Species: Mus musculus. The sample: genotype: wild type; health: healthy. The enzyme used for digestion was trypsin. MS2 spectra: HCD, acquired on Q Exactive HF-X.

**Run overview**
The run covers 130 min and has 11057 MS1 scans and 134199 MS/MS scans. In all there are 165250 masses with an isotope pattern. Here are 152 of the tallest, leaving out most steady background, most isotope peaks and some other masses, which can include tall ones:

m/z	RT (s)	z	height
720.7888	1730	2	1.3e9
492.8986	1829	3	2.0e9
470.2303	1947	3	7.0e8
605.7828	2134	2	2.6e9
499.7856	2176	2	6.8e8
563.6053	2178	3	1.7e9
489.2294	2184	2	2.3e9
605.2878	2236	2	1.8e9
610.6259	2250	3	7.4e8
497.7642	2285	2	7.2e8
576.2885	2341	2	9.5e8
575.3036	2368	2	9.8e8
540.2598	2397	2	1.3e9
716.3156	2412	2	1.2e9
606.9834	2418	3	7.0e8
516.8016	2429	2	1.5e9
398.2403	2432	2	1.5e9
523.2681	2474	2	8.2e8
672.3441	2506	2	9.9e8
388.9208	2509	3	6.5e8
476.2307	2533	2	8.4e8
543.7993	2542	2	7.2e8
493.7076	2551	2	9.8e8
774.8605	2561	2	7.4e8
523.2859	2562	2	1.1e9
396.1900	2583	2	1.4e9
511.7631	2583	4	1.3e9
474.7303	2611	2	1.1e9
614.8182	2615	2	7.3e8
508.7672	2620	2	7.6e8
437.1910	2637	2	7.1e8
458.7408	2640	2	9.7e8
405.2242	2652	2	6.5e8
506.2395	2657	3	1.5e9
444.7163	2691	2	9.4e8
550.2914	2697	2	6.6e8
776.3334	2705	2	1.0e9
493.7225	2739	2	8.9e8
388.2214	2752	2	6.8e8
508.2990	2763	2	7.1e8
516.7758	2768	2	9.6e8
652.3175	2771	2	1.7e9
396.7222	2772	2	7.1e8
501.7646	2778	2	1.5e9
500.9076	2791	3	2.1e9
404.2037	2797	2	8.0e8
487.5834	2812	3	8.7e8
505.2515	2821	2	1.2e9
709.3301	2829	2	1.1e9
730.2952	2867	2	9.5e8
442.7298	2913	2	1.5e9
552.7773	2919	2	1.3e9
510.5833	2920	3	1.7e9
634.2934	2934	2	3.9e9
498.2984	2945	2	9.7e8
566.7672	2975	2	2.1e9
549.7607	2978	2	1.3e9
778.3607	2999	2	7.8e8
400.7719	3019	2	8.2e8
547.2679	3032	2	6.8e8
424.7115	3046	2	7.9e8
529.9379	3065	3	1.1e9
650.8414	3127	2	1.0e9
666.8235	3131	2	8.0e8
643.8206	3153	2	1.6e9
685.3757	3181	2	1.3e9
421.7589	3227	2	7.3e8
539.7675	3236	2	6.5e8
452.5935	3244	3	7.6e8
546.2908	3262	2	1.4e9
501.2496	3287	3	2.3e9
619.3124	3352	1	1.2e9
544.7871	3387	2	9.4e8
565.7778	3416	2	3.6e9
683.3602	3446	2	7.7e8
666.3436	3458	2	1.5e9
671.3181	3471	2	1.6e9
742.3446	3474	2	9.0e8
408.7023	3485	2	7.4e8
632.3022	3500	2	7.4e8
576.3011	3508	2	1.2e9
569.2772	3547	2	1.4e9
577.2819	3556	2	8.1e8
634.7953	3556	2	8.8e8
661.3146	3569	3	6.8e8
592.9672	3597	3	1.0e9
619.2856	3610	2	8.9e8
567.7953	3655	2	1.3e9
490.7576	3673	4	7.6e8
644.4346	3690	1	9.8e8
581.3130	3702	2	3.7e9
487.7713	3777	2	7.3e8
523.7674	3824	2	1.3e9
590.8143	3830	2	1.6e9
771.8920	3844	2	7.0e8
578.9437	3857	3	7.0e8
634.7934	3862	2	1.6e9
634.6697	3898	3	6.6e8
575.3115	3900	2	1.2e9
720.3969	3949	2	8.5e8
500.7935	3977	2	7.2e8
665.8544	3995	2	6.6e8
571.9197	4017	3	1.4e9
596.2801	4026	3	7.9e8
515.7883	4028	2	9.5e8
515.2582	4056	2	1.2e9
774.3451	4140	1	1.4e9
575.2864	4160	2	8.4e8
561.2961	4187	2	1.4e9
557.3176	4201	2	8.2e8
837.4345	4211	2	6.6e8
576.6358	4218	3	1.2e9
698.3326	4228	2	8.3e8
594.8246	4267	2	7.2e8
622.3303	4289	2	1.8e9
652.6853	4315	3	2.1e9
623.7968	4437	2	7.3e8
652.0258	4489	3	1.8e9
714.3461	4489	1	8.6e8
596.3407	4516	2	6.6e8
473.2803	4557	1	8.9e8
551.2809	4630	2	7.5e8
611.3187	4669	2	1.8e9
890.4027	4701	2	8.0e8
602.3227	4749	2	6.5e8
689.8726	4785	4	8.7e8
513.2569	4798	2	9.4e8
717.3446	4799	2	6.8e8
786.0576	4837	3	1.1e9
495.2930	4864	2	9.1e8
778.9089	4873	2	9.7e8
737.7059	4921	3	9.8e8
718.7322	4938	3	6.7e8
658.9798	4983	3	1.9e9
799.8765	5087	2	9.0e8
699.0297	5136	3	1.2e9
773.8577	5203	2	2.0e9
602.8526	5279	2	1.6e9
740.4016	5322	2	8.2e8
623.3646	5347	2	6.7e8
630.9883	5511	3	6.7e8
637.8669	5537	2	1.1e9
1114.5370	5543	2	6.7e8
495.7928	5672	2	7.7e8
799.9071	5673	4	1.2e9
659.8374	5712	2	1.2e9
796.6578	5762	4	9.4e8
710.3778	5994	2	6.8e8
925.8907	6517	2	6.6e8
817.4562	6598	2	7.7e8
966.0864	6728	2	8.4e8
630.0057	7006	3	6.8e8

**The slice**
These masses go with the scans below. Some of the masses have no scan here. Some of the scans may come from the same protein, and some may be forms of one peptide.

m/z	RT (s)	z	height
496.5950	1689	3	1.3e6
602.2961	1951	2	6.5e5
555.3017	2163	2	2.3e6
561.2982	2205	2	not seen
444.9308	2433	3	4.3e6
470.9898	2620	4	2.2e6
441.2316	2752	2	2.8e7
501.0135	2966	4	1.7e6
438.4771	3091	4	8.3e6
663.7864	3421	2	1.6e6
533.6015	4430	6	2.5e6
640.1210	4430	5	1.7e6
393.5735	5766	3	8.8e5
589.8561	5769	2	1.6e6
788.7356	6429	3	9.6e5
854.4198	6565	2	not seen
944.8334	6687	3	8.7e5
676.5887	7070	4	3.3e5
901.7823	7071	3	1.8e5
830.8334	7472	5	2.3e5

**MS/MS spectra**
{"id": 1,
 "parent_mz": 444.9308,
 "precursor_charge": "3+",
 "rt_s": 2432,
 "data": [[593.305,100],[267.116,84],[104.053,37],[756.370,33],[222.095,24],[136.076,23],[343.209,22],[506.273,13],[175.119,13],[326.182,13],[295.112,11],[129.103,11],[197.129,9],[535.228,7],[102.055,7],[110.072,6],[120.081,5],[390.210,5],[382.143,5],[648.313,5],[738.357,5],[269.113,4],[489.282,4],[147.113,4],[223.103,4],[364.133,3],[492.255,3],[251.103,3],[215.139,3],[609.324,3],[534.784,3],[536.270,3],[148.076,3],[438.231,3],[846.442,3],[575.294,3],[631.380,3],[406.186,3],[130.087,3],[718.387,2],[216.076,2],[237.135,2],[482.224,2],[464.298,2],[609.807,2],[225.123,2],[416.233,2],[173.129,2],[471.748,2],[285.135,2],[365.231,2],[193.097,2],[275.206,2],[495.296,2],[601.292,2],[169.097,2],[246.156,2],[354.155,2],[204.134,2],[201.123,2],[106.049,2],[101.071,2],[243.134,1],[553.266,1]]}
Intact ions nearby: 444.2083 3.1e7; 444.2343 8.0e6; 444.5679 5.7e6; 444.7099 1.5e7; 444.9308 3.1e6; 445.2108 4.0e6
Assignments: 110.072 (imm. H); 120.081 (imm. F); 129.103 (y1-18); 130.087 (y1-17); 136.076 (imm. Y); 147.113 (y1); 204.134 (y2); 365.231 (b3); 464.298 (b4); 495.296 (y4)
Top candidate: KVHVIFNYKGK
Assignment confidence: probable
Other contenders: -
Probably mixed in: MYSYPAR, 2+, precursor 444.21. Ions: 175.119 (y1); 246.156 (y2); 295.112 (b2); 343.209 (y3); 382.143 (b3); 506.273 (y4); 593.305 (y5); 756.370 (y6)

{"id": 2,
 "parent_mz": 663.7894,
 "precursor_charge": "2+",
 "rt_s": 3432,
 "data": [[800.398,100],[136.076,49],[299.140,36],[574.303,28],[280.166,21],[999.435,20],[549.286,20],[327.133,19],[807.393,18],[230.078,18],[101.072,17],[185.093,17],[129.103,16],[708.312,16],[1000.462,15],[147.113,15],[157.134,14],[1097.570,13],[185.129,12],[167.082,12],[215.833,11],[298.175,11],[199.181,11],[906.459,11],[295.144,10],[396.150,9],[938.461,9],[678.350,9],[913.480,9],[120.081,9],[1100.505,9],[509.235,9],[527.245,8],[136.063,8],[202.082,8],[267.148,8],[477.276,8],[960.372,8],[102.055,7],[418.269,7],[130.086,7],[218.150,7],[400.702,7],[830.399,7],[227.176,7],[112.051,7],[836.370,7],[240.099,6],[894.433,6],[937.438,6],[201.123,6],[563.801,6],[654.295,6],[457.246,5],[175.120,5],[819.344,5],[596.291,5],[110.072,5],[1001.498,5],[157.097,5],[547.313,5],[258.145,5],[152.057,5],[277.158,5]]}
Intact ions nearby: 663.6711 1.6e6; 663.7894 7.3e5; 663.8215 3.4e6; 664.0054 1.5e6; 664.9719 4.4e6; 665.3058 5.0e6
Assignments: 101.072 (imm. Q); 129.103 (y1-18); 130.086 (y1-17); 136.076 (imm. Y); 147.113 (y1); 299.140 (a2); 327.133 (b2); 708.312 (y6); 819.344 (y7-17); 836.370 (y7); 999.435 (y8)
Top candidate: YYYQGC[+57.0215]ASWK as its M+1 isotope
Assignment confidence: likely
Other contenders: -
Probably mixed in: NDPSLPEPAC[+57.0215]VK, 2+, precursor 663.82. Ions: 230.078 (b2); 527.245 (b5); 574.303 (y5); 800.398 (y7); 913.480 (y8); 1097.570 (y10)

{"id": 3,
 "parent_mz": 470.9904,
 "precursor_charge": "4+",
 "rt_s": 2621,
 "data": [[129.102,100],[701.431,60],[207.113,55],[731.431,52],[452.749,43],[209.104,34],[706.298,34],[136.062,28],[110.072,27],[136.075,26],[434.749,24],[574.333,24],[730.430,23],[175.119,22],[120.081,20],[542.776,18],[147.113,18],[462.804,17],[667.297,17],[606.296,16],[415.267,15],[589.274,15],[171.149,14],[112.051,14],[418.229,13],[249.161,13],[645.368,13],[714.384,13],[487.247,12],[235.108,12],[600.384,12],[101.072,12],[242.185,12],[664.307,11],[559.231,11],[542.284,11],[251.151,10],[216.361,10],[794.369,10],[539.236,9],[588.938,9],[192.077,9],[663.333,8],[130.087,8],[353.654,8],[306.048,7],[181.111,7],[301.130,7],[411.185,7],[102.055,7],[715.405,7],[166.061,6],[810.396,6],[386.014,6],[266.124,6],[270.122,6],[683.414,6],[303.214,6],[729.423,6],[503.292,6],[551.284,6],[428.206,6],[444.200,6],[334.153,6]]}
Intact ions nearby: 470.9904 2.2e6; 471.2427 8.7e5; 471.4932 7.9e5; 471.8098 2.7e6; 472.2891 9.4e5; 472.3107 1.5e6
Assignments: 101.072 (imm. Q); 102.055 (imm. E); 110.072 (imm. H); 175.119 (y1); 251.151 (b2); 270.122 (b4^2); 303.214 (y2); 334.153 (b5^2); 411.185 (b3); 503.292 (y4); 539.236 (b4); 542.284 (y10-18^2); 542.776 (y10-17^2); 551.284 (y10^2); 574.333 (y5); 645.368 (y6); 663.333 (y12-17^2); 667.297 (b5)
Top candidate: HLC[+57.0215]QQLQAEQAAAEKR
Assignment confidence: confident
Other contenders: -

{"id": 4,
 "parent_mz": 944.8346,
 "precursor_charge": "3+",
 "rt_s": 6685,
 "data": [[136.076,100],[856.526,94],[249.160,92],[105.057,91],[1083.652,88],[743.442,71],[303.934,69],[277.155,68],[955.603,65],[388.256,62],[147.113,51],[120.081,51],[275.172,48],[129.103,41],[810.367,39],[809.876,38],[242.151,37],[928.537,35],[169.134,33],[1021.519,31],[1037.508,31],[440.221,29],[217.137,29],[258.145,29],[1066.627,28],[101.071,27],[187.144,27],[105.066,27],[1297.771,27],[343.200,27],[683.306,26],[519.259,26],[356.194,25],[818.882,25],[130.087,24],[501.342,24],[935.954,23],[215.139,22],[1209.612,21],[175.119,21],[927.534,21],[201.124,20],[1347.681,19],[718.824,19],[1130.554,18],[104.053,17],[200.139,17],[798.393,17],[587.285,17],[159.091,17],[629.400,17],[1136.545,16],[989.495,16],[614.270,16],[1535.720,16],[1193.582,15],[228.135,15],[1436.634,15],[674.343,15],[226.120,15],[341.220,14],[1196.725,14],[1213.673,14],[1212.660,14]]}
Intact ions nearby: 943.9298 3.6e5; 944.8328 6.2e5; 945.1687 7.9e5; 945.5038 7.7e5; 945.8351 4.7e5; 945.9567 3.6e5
Assignments: 101.071 (imm. Q); 120.081 (imm. F); 129.103 (y1-18); 130.087 (y1-17); 136.076 (imm. Y); 147.113 (y1); 187.144 (int. TI-28); 200.139 (int. QV-28); 201.124 (int. VT); 215.139 (int. TI); 228.135 (int. QV); 242.151 (int. IQ); 249.160 (a2); 258.145 (y2-17); 275.172 (y2); 277.155 (b2); 341.220 (int. IQV); 343.200 (int. TIQ); 356.194 (int. LNQ); 388.256 (y3); 440.221 (b3); 501.342 (y4); 587.285 (b4); 629.400 (y5); 683.306 (b10^2); 718.824 (b11^2); 743.442 (y6); 809.876 (b13-18^2); 810.367 (b13-17^2); 818.882 (b13^2); 856.526 (y7); 955.603 (y8); 1066.627 (y9-17); 1083.652 (y9); 1136.545 (b8); 1196.725 (y10); 1297.771 (y11); 1436.634 (b11); 1535.720 (b12)
Top candidate: YIYFYEKENDAVTIQVLNQLIQK
Assignment confidence: confident
Other contenders: -

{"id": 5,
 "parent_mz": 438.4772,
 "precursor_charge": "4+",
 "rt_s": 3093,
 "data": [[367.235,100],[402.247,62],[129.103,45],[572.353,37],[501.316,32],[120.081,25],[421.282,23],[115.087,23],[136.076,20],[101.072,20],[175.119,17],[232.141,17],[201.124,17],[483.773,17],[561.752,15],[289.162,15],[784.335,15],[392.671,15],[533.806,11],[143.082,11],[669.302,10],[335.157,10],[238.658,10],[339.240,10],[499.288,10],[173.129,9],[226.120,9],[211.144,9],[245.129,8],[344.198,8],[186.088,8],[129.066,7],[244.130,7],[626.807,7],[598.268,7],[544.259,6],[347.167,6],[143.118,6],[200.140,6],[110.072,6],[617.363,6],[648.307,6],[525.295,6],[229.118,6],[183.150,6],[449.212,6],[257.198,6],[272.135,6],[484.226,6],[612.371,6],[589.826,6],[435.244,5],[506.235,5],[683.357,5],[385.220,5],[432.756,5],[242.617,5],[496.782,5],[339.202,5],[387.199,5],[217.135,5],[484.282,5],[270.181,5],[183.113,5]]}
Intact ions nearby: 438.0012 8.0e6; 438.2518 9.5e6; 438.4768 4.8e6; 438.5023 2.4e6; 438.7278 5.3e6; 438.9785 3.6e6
Assignments: 101.072 (imm. Q); 110.072 (imm. H); 115.087 (a2); 143.082 (b2); 175.119 (y1); 232.141 (y2); 242.617 (y4^2); 335.157 (y6^2); 347.167 (y3); 392.671 (y7^2); 449.212 (y8^2); 484.226 (y4); 484.282 (b9^2); 499.288 (b5); 506.235 (y9^2); 561.752 (y10-17^2); 598.268 (y5); 612.371 (b6); 626.807 (y11^2); 669.302 (y6); 784.335 (y7)
Top candidate: AADKLIQNLDANHDGR
Assignment confidence: confident
Other contenders: -

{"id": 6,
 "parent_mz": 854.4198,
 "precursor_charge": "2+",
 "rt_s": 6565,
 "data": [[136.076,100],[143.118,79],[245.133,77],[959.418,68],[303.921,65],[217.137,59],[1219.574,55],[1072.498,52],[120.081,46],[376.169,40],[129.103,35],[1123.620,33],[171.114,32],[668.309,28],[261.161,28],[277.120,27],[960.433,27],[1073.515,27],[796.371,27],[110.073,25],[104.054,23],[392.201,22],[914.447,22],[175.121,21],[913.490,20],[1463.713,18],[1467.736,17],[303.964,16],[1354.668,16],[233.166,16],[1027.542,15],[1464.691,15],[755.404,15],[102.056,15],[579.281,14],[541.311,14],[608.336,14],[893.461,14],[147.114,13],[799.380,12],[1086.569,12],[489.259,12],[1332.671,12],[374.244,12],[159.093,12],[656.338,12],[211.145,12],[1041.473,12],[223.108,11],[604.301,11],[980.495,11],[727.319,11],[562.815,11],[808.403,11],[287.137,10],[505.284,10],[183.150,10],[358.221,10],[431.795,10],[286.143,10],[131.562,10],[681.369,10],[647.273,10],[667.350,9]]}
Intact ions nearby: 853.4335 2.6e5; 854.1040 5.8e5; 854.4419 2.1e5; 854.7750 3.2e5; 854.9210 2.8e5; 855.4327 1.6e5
Assignments: 104.054 (imm. M); 120.081 (imm. F); 136.076 (imm. Y); 175.121 (y1); 217.137 (a2); 233.166 (int. LF-28); 245.133 (b2); 261.161 (int. LF); 374.244 (int. LFL); 376.169 (b3); 392.201 (int. MLF); 489.259 (b4); 505.284 (int. IMLF); 668.309 (y6); 796.371 (y7); 959.418 (y8); 1072.498 (y9); 1219.574 (y10); 1332.671 (y11); 1463.713 (y12)
Top candidate: MIMLFLYQSTMSSR
Assignment confidence: confident
Other contenders: -

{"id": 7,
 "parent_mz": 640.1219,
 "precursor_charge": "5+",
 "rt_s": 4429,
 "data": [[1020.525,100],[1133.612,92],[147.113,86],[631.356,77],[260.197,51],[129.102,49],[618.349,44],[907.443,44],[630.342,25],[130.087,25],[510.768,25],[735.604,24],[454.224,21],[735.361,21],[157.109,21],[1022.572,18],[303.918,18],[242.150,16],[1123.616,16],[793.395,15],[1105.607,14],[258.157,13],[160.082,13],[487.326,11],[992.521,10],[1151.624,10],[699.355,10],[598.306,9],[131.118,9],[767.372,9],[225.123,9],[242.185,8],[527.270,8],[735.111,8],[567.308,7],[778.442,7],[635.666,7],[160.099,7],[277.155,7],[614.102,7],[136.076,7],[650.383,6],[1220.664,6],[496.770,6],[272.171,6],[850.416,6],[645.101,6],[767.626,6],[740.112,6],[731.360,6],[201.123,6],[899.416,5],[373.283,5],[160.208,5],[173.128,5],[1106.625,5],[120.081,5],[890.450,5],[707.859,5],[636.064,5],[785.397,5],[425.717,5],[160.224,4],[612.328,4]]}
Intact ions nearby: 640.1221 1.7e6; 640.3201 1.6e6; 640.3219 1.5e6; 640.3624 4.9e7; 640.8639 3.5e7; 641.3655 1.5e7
Assignments: 157.109 (y1-18); 225.123 (b2-17); 242.150 (b2); 527.270 (y4); 598.306 (y5); 612.328 (b5); 699.355 (y6); 899.416 (y8)
Top candidate: IQQLEEAHQAETEALRHELAEATASQHR
Assignment confidence: possible
Other contenders: -
Probably mixed in: RTPFGAYGGLLK, 2+, precursor 640.36. Ions: 147.113 (y1); 258.157 (b2); 260.197 (y2); 373.283 (y3); 487.326 (y5); 650.383 (y6); 778.442 (y8); 793.395 (b7); 850.416 (b8); 907.443 (b9); 1020.525 (b10); 1022.572 (y10); 1123.616 (y11); 1133.612 (b11)

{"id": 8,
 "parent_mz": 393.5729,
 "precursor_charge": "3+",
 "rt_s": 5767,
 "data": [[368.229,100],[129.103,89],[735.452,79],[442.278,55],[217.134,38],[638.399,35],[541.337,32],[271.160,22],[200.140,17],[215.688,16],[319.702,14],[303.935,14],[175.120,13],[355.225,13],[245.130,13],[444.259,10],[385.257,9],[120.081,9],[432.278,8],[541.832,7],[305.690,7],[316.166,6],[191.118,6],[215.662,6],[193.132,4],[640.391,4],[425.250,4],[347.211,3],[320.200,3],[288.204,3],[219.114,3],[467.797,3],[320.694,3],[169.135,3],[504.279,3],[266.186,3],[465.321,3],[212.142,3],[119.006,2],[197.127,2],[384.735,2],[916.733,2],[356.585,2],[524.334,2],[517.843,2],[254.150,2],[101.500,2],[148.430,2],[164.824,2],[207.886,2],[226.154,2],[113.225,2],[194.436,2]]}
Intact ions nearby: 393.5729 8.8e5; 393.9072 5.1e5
Assignments: 120.081 (imm. F); 169.135 (int. PV-28); 175.120 (y1); 191.118 (int. FA-28); 193.132 (y3^2); 197.127 (int. PV); 200.140 (int. AK); 217.134 (a2); 219.114 (int. FA); 226.154 (int. KP); 245.130 (b2); 254.150 (int. PVG); 271.160 (b5^2); 288.204 (y2); 316.166 (b3); 319.702 (y6^2); 347.211 (int. FAK); 368.229 (y7^2); 385.257 (y3); 425.250 (y4-17); 432.278 (y8^2); 442.278 (y4); 444.259 (b4); 467.797 (y9^2); 638.399 (y6); 735.452 (y7)
Top candidate: PFAKPPVGPLR
Assignment confidence: confident
Other contenders: -

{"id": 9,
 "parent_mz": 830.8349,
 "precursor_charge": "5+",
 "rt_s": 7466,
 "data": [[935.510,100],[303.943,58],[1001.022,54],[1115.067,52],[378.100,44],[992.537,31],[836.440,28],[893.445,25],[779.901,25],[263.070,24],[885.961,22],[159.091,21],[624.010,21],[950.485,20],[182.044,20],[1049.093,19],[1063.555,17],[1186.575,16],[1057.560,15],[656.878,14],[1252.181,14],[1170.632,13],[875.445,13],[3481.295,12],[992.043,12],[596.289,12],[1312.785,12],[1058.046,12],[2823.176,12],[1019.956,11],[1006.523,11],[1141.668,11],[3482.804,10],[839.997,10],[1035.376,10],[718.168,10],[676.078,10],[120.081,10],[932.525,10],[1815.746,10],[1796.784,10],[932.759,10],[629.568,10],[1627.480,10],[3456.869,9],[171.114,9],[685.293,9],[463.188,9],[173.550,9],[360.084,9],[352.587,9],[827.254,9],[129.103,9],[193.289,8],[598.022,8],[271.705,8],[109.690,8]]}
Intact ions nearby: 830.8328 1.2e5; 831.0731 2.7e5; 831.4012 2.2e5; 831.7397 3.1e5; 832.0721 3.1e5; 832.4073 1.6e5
Assignments: 120.081 (imm. F); 129.103 (y1-18); 159.091 (imm. W); 596.289 (b5); 624.010 (y16^3); 656.878 (y11^2); 779.901 (y13^2); 836.440 (y14^2); 875.445 (b8-18); 893.445 (b8); 935.510 (y16^2); 992.043 (y17^2); 1006.523 (b9); 1063.555 (b10)
Top candidate: DFHPVPSIIGINNDEYGWILPTIMDPAQKIEEITRK
Assignment confidence: possible
Other contenders: -

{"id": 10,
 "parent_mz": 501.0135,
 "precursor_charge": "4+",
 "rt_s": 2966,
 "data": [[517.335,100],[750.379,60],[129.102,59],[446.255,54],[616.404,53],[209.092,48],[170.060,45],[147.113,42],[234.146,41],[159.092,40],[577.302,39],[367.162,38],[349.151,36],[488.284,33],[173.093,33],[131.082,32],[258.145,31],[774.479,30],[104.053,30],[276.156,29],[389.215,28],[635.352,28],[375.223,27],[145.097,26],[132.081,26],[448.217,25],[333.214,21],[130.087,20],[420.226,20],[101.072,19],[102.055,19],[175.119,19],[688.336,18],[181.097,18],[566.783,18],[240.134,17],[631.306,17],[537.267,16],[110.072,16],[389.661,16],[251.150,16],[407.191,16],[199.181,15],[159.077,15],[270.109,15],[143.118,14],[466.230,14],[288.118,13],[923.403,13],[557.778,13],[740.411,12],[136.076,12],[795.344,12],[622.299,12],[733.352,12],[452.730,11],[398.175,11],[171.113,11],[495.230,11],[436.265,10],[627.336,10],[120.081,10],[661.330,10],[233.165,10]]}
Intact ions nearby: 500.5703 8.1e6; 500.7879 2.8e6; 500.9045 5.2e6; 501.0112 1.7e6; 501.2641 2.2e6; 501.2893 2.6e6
Assignments: 101.072 (imm. Q); 102.055 (imm. E); 175.119 (y1); 557.778 (y10-18^2); 566.783 (y10^2); 622.299 (y11-18^2); 631.306 (y11^2); 733.352 (y6)
Top candidate: LKEQQLEEAAKEQEATR
Assignment confidence: probable
Other contenders: -
Probably mixed in: WLHNEDQMAVEK, 3+, precursor 500.57. Ions: 147.113 (y1); 276.156 (y2); 375.223 (y3); 577.302 (y5); 795.344 (b6); 923.403 (b7)

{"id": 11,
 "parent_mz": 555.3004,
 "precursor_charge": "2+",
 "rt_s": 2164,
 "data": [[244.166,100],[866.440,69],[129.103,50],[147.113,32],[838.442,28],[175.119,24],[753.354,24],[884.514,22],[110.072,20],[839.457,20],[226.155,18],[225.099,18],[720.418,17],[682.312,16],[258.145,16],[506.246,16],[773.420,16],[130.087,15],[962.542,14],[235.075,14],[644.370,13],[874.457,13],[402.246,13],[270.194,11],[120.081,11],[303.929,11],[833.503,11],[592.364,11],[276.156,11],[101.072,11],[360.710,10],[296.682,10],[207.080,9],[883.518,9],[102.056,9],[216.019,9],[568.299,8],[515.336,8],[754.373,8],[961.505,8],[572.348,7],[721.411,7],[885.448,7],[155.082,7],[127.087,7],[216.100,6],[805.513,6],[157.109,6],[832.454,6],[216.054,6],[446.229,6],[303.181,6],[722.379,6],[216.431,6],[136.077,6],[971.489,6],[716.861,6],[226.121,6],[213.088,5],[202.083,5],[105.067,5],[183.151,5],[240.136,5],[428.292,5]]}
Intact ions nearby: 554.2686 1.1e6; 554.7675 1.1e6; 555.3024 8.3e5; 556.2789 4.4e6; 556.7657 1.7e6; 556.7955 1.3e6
Assignments: 102.056 (imm. E); 129.103 (y1-18); 130.087 (y1-17); 147.113 (y1); 226.155 (y2-18); 244.166 (y2); 428.292 (y4); 682.312 (b6); 753.354 (b7); 838.442 (a8); 866.440 (b8)
Top candidate: RSPPEDAIPK
Assignment confidence: probable
Other contenders: -

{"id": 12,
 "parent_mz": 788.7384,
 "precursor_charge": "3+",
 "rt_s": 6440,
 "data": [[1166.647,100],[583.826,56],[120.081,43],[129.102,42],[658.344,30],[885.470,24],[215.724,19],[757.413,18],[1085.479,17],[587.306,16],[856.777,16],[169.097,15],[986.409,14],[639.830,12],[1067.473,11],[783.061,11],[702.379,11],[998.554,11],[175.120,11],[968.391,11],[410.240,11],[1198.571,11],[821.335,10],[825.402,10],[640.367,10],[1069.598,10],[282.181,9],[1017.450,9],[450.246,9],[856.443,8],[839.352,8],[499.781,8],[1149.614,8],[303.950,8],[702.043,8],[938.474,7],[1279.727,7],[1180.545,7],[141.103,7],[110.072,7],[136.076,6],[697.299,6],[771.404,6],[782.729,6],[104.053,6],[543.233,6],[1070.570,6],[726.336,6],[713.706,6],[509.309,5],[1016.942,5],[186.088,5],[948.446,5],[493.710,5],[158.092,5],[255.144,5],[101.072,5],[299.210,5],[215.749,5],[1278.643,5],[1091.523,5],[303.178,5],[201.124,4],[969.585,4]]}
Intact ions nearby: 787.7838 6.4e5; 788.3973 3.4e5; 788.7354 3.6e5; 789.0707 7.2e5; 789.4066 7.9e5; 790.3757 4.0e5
Assignments: 101.072 (imm. Q); 104.053 (imm. M); 110.072 (imm. H); 120.081 (imm. F); 141.103 (int. PA-28); 158.092 (y1-17); 169.097 (int. PA); 175.120 (y1); 186.088 (b3-18^2); 282.181 (int. IPA); 303.178 (y2); 410.240 (int. PALQ); 450.246 (y3); 493.710 (b8^2); 499.781 (y8^2); 509.309 (int. PALQV); 583.826 (y10^2); 587.306 (y4); 640.367 (y11^2); 658.344 (y5); 702.043 (y18^3); 702.379 (y18^3 13C); 757.413 (y6); 782.729 (precursor-18^3); 783.061 (precursor-17^3); 821.335 (b7-18); 839.352 (b7); 885.470 (y7); 986.409 (b8); 998.554 (y8); 1067.473 (b9-18); 1069.598 (y9); 1085.479 (b9); 1149.614 (y10-17); 1166.647 (y10); 1180.545 (b10-18); 1198.571 (b10); 1279.727 (y11)
Top candidate: EMKGDFMFVIPALQVAHFQR
Assignment confidence: confident
Other contenders: -

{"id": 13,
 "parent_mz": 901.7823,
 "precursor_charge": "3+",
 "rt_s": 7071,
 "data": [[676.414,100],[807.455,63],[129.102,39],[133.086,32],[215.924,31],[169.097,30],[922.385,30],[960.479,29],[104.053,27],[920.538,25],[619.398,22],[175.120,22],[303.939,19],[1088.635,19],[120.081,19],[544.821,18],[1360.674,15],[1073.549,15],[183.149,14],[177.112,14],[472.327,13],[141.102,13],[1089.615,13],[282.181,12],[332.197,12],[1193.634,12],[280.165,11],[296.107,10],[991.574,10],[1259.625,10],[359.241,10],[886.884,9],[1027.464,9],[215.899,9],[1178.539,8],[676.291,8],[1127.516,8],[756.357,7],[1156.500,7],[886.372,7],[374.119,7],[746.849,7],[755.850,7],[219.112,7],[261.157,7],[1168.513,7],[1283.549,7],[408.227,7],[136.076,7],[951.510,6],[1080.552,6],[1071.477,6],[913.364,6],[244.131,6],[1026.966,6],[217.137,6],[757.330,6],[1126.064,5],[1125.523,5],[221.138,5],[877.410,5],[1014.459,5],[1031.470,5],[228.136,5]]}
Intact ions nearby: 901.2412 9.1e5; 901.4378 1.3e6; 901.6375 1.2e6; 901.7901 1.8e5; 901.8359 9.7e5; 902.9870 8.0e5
Assignments: 120.081 (imm. F); 129.102 (y1-18); 136.076 (imm. Y); 244.131 (y2-17); 261.157 (y2); 296.107 (a2); 408.227 (y3); 746.849 (b12-18^2); 755.850 (b12^2); 756.357 (b12^2 13C); 951.510 (y8); 1080.552 (y9); 1168.513 (b9); 1193.634 (y10); 1283.549 (b10)
Top candidate: C[+57.0215]YPDRVDYVDKVLETTVEIFNK
Assignment confidence: probable
Other contenders: -
Probably mixed in: KKDYC[+57.0215]GC[+57.0215]MIIEDEEAPISITLDDTKPDGSMPAIMGFILAR, 5+, precursor 901.04. Ions: 175.120 (y1); 359.241 (y3); 472.327 (y4); 676.414 (y6); 807.455 (y7); 920.538 (y8); 991.574 (y9); 1156.500 (b9)

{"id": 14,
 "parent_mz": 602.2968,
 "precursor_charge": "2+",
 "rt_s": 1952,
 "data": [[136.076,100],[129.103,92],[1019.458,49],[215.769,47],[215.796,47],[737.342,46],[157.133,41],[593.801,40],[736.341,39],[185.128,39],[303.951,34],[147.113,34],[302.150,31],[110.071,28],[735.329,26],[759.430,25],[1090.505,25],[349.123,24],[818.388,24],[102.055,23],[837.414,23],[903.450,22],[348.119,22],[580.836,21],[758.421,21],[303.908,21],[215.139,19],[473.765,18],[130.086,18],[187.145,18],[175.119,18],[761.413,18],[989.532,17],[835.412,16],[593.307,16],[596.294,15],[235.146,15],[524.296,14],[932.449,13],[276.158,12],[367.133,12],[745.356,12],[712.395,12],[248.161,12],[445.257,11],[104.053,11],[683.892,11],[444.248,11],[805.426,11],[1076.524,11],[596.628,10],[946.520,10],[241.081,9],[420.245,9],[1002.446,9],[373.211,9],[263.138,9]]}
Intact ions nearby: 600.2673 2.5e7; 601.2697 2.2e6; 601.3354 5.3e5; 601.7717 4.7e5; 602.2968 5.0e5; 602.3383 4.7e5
Assignments: 102.055 (imm. E); 129.103 (y1-18); 130.086 (y1-17); 147.113 (y1); 157.133 (a2); 185.128 (b2); 276.158 (y2); 818.388 (y7); 932.449 (y8); 1002.446 (y9-17); 1019.458 (y9); 1090.505 (y10)
Top candidate: IASNGDEQLEK
Assignment confidence: confident
Other contenders: -

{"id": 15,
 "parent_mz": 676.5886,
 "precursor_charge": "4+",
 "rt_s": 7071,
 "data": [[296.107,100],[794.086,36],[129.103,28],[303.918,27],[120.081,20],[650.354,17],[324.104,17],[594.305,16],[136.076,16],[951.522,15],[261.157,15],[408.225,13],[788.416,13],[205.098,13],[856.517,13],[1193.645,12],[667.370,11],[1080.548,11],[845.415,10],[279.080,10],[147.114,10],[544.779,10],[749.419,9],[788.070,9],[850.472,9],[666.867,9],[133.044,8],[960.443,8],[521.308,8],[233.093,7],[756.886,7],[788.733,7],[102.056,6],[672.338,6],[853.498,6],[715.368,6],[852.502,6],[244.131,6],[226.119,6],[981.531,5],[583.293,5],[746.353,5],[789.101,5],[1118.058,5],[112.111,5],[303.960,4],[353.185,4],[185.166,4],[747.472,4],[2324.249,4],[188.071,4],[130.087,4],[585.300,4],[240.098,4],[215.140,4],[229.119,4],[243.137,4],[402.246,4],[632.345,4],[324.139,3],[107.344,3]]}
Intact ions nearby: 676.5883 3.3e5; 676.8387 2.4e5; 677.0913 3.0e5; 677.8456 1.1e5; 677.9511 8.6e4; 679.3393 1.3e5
The same neutral mass as scan 13, in a different charge state and at about the same time. The peaks in common include that scan's y2, y3, y8, y9 and y10.
Assignments: 102.056 (imm. E); 120.081 (imm. F); 129.103 (y1-18); 130.087 (y1-17); 133.044 (a1); 136.076 (imm. Y); 147.114 (y1); 215.140 (int. LE-28); 229.119 (int. VE); 243.137 (int. LE); 244.131 (y2-17); 261.157 (y2); 296.107 (a2); 324.104 (b2); 408.225 (y3); 521.308 (y4); 632.345 (y5-18); 650.354 (y5); 672.338 (precursor-17^4); 746.353 (int. PDRVDY); 749.419 (y6); 794.086 (y20^3); 850.472 (y7); 951.522 (y8); 1080.548 (y9); 1193.645 (y10)
Top candidate: C[+57.0215]YPDRVDYVDKVLETTVEIFNK
Assignment confidence: confident
Other contenders: -

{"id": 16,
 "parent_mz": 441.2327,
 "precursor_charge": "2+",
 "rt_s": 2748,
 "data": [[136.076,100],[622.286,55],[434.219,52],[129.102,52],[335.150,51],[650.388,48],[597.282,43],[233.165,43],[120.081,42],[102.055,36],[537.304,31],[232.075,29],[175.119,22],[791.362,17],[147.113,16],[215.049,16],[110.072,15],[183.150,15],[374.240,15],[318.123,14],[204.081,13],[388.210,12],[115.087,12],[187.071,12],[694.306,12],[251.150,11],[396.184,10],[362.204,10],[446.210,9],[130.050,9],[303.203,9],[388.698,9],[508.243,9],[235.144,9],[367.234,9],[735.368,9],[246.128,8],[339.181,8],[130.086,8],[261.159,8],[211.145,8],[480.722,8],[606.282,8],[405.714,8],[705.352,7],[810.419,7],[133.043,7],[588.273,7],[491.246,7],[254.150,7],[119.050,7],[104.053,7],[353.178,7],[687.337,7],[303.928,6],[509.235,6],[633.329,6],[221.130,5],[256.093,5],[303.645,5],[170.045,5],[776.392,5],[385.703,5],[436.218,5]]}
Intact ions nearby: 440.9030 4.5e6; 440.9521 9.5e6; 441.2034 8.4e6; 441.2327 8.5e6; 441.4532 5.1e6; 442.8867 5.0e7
Assignments: 129.102 (y1-18); 130.086 (y1-17); 133.043 (imm. C(cam)); 136.076 (imm. Y); 147.113 (y1); 204.081 (a2); 232.075 (b2); 303.203 (y3); 374.240 (y4); 405.714 (y7^2); 537.304 (y5); 650.388 (y6); 810.419 (y7)
Top candidate: AC[+57.0215]LYAGVK
Assignment confidence: confident
Other contenders: -
Probably mixed in: FIMESGAK, 2+, precursor 441.72. Ions: 261.159 (b2); 362.204 (y4); 491.246 (y5); 622.286 (y6); 735.368 (y7)

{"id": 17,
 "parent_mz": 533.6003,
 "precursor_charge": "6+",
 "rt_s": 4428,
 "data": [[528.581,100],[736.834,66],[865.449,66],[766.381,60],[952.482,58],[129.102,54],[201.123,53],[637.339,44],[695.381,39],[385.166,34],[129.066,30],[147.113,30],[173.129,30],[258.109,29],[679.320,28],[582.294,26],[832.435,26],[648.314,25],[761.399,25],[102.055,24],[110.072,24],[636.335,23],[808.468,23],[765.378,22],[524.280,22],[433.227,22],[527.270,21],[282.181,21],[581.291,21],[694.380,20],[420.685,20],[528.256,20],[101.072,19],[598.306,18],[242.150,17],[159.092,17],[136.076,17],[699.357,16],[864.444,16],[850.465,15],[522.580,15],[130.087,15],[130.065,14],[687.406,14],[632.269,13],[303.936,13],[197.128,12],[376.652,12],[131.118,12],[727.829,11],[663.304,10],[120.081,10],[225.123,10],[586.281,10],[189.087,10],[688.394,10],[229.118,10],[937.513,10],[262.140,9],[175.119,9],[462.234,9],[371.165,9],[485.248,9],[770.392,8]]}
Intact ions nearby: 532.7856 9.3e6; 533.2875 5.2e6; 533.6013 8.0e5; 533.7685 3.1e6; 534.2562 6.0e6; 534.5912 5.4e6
Assignments: 101.072 (imm. Q); 102.055 (imm. E); 110.072 (imm. H); 175.119 (y1); 225.123 (b2-17); 242.150 (b2); 527.270 (y4); 598.306 (y5); 699.357 (y6); 770.392 (y7)
Top candidate: IQQLEEAHQAETEALRHELAEATASQHR
Assignment confidence: possible
Other contenders: -
Probably mixed in: KDWSDHALWWEK, 3+, precursor 534.26. Ions: 147.113 (y1); 462.234 (y3); 632.269 (b5); 648.314 (y4); 761.399 (y5); 832.435 (y6)

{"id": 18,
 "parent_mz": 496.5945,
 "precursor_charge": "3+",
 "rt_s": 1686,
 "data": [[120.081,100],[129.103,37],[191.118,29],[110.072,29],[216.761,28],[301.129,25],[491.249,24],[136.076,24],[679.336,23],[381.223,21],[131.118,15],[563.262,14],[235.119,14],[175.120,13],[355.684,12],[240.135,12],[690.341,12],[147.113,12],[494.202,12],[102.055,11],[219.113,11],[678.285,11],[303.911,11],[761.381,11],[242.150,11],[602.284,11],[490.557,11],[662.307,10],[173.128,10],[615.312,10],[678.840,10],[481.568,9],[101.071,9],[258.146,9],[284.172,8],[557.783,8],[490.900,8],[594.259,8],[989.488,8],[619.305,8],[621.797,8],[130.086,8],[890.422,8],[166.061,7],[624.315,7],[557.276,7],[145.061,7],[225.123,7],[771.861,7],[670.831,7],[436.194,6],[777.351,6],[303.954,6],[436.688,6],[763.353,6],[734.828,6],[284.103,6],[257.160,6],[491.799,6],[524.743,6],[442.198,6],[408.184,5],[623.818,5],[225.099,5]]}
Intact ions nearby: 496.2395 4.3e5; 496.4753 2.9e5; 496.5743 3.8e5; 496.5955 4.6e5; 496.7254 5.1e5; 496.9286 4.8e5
Assignments: 101.071 (imm. Q); 102.055 (imm. E); 129.103 (y1-18); 130.086 (y1-17); 147.113 (y1); 225.123 (b2-17); 242.150 (b2); 257.160 (y2-18); 258.146 (y2-17); 355.684 (b6-17^2); 491.249 (y4); 602.284 (y5-17); 615.312 (y11-17^2); 619.305 (y5); 623.818 (y11^2); 624.315 (y11^2 13C); 678.840 (y12-18^2); 679.336 (y12-17^2); 690.341 (y6); 761.381 (y7); 890.422 (y8); 989.488 (y9)
Top candidate: LQEKVEAAQSEQK
Assignment confidence: confident
Other contenders: -

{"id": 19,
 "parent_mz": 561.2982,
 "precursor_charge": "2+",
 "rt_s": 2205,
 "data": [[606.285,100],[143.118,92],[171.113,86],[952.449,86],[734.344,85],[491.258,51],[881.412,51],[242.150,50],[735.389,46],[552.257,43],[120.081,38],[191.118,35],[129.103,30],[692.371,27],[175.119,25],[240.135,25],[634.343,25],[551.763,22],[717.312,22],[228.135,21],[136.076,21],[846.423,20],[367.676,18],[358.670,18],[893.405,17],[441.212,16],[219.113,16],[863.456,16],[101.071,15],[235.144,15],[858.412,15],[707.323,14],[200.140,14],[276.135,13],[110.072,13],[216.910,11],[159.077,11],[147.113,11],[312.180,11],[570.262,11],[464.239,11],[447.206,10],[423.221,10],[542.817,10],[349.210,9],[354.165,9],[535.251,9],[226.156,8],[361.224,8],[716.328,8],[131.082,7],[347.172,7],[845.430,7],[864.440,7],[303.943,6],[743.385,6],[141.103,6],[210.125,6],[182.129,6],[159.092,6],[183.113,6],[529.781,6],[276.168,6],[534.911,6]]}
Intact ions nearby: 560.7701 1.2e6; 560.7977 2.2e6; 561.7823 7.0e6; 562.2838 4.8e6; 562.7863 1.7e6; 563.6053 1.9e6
Assignments: 101.071 (imm. Q); 129.103 (y1-18); 131.082 (a2); 147.113 (y1); 159.077 (b2); 240.135 (b3-18); 349.210 (y3); 423.221 (y8-18^2); 447.206 (y4-17); 464.239 (y4); 634.343 (y6); 735.389 (y7); 845.430 (y8-18); 846.423 (y8-17); 863.456 (y8)
Top candidate: GTVQTGLDTTK as its M+1 isotope
Assignment confidence: probable
Other contenders: -

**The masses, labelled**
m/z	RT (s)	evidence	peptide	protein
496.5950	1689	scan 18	LQEKVEAAQSEQK	Ncbp1
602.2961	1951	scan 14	IASNGDEQLEK	Rabgap1l
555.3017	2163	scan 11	RSPPEDAIPK	Rcc1
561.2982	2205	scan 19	GTVQTGLDTTK as its M+1 isotope	-
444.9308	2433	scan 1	KVHVIFNYKGK	Calr
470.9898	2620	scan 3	HLC[+57.0215]QQLQAEQAAAEKR	Numa1
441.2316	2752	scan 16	AC[+57.0215]LYAGVK	Glul
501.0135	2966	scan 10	LKEQQLEEAAKEQEATR	Numa1
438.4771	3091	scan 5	AADKLIQNLDANHDGR	S100a16
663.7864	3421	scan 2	YYYQGC[+57.0215]ASWK as its M+1 isotope (uncertain)	-
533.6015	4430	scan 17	IQQLEEAHQAETEALRHELAEATASQHR (uncertain)	Numa1, if the peptide is right
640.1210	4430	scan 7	IQQLEEAHQAETEALRHELAEATASQHR (uncertain)	Numa1, if the peptide is right
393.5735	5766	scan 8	PFAKPPVGPLR	Ces2e (or a close relative)
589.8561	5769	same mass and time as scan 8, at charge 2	PFAKPPVGPLR	Ces2e (or a close relative)
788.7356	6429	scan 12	EMKGDFMFVIPALQVAHFQR	Ces2e
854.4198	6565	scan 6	MIMLFLYQSTMSSR	Numa1
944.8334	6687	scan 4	YIYFYEKENDAVTIQVLNQLIQK	Vps35
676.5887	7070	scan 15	C[+57.0215]YPDRVDYVDKVLETTVEIFNK	Vps35
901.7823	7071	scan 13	C[+57.0215]YPDRVDYVDKVLETTVEIFNK	Vps35
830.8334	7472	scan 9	DFHPVPSIIGINNDEYGWILPTIMDPAQKIEEITRK (uncertain)	Ces2e, if the peptide is right

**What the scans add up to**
- Scans 3, 6 and 10: 3 peptides of Nuclear mitotic apparatus protein 1 (Numa1, E9Q7G0). These scans cover residues 98-111, 556-572 and 1361-1376 of its 2094 residues. Scans 7 and 17 may belong here too.
- Scans 4, 13 and 15: 2 peptides of Vacuolar protein sorting-associated protein 35 (Vps35, Q9EQH3). These scans cover residues 361-382 and 727-749 of its 796 residues.
- Scans 8 and 12: 2 peptides of Pyrethroid hydrolase Ces2e (Ces2e, Q8BK48). These scans cover residues 62-72 and 409-428 of its 559 residues. 1 of the peptides could also come from a close relative. Scan 9 may belong here too.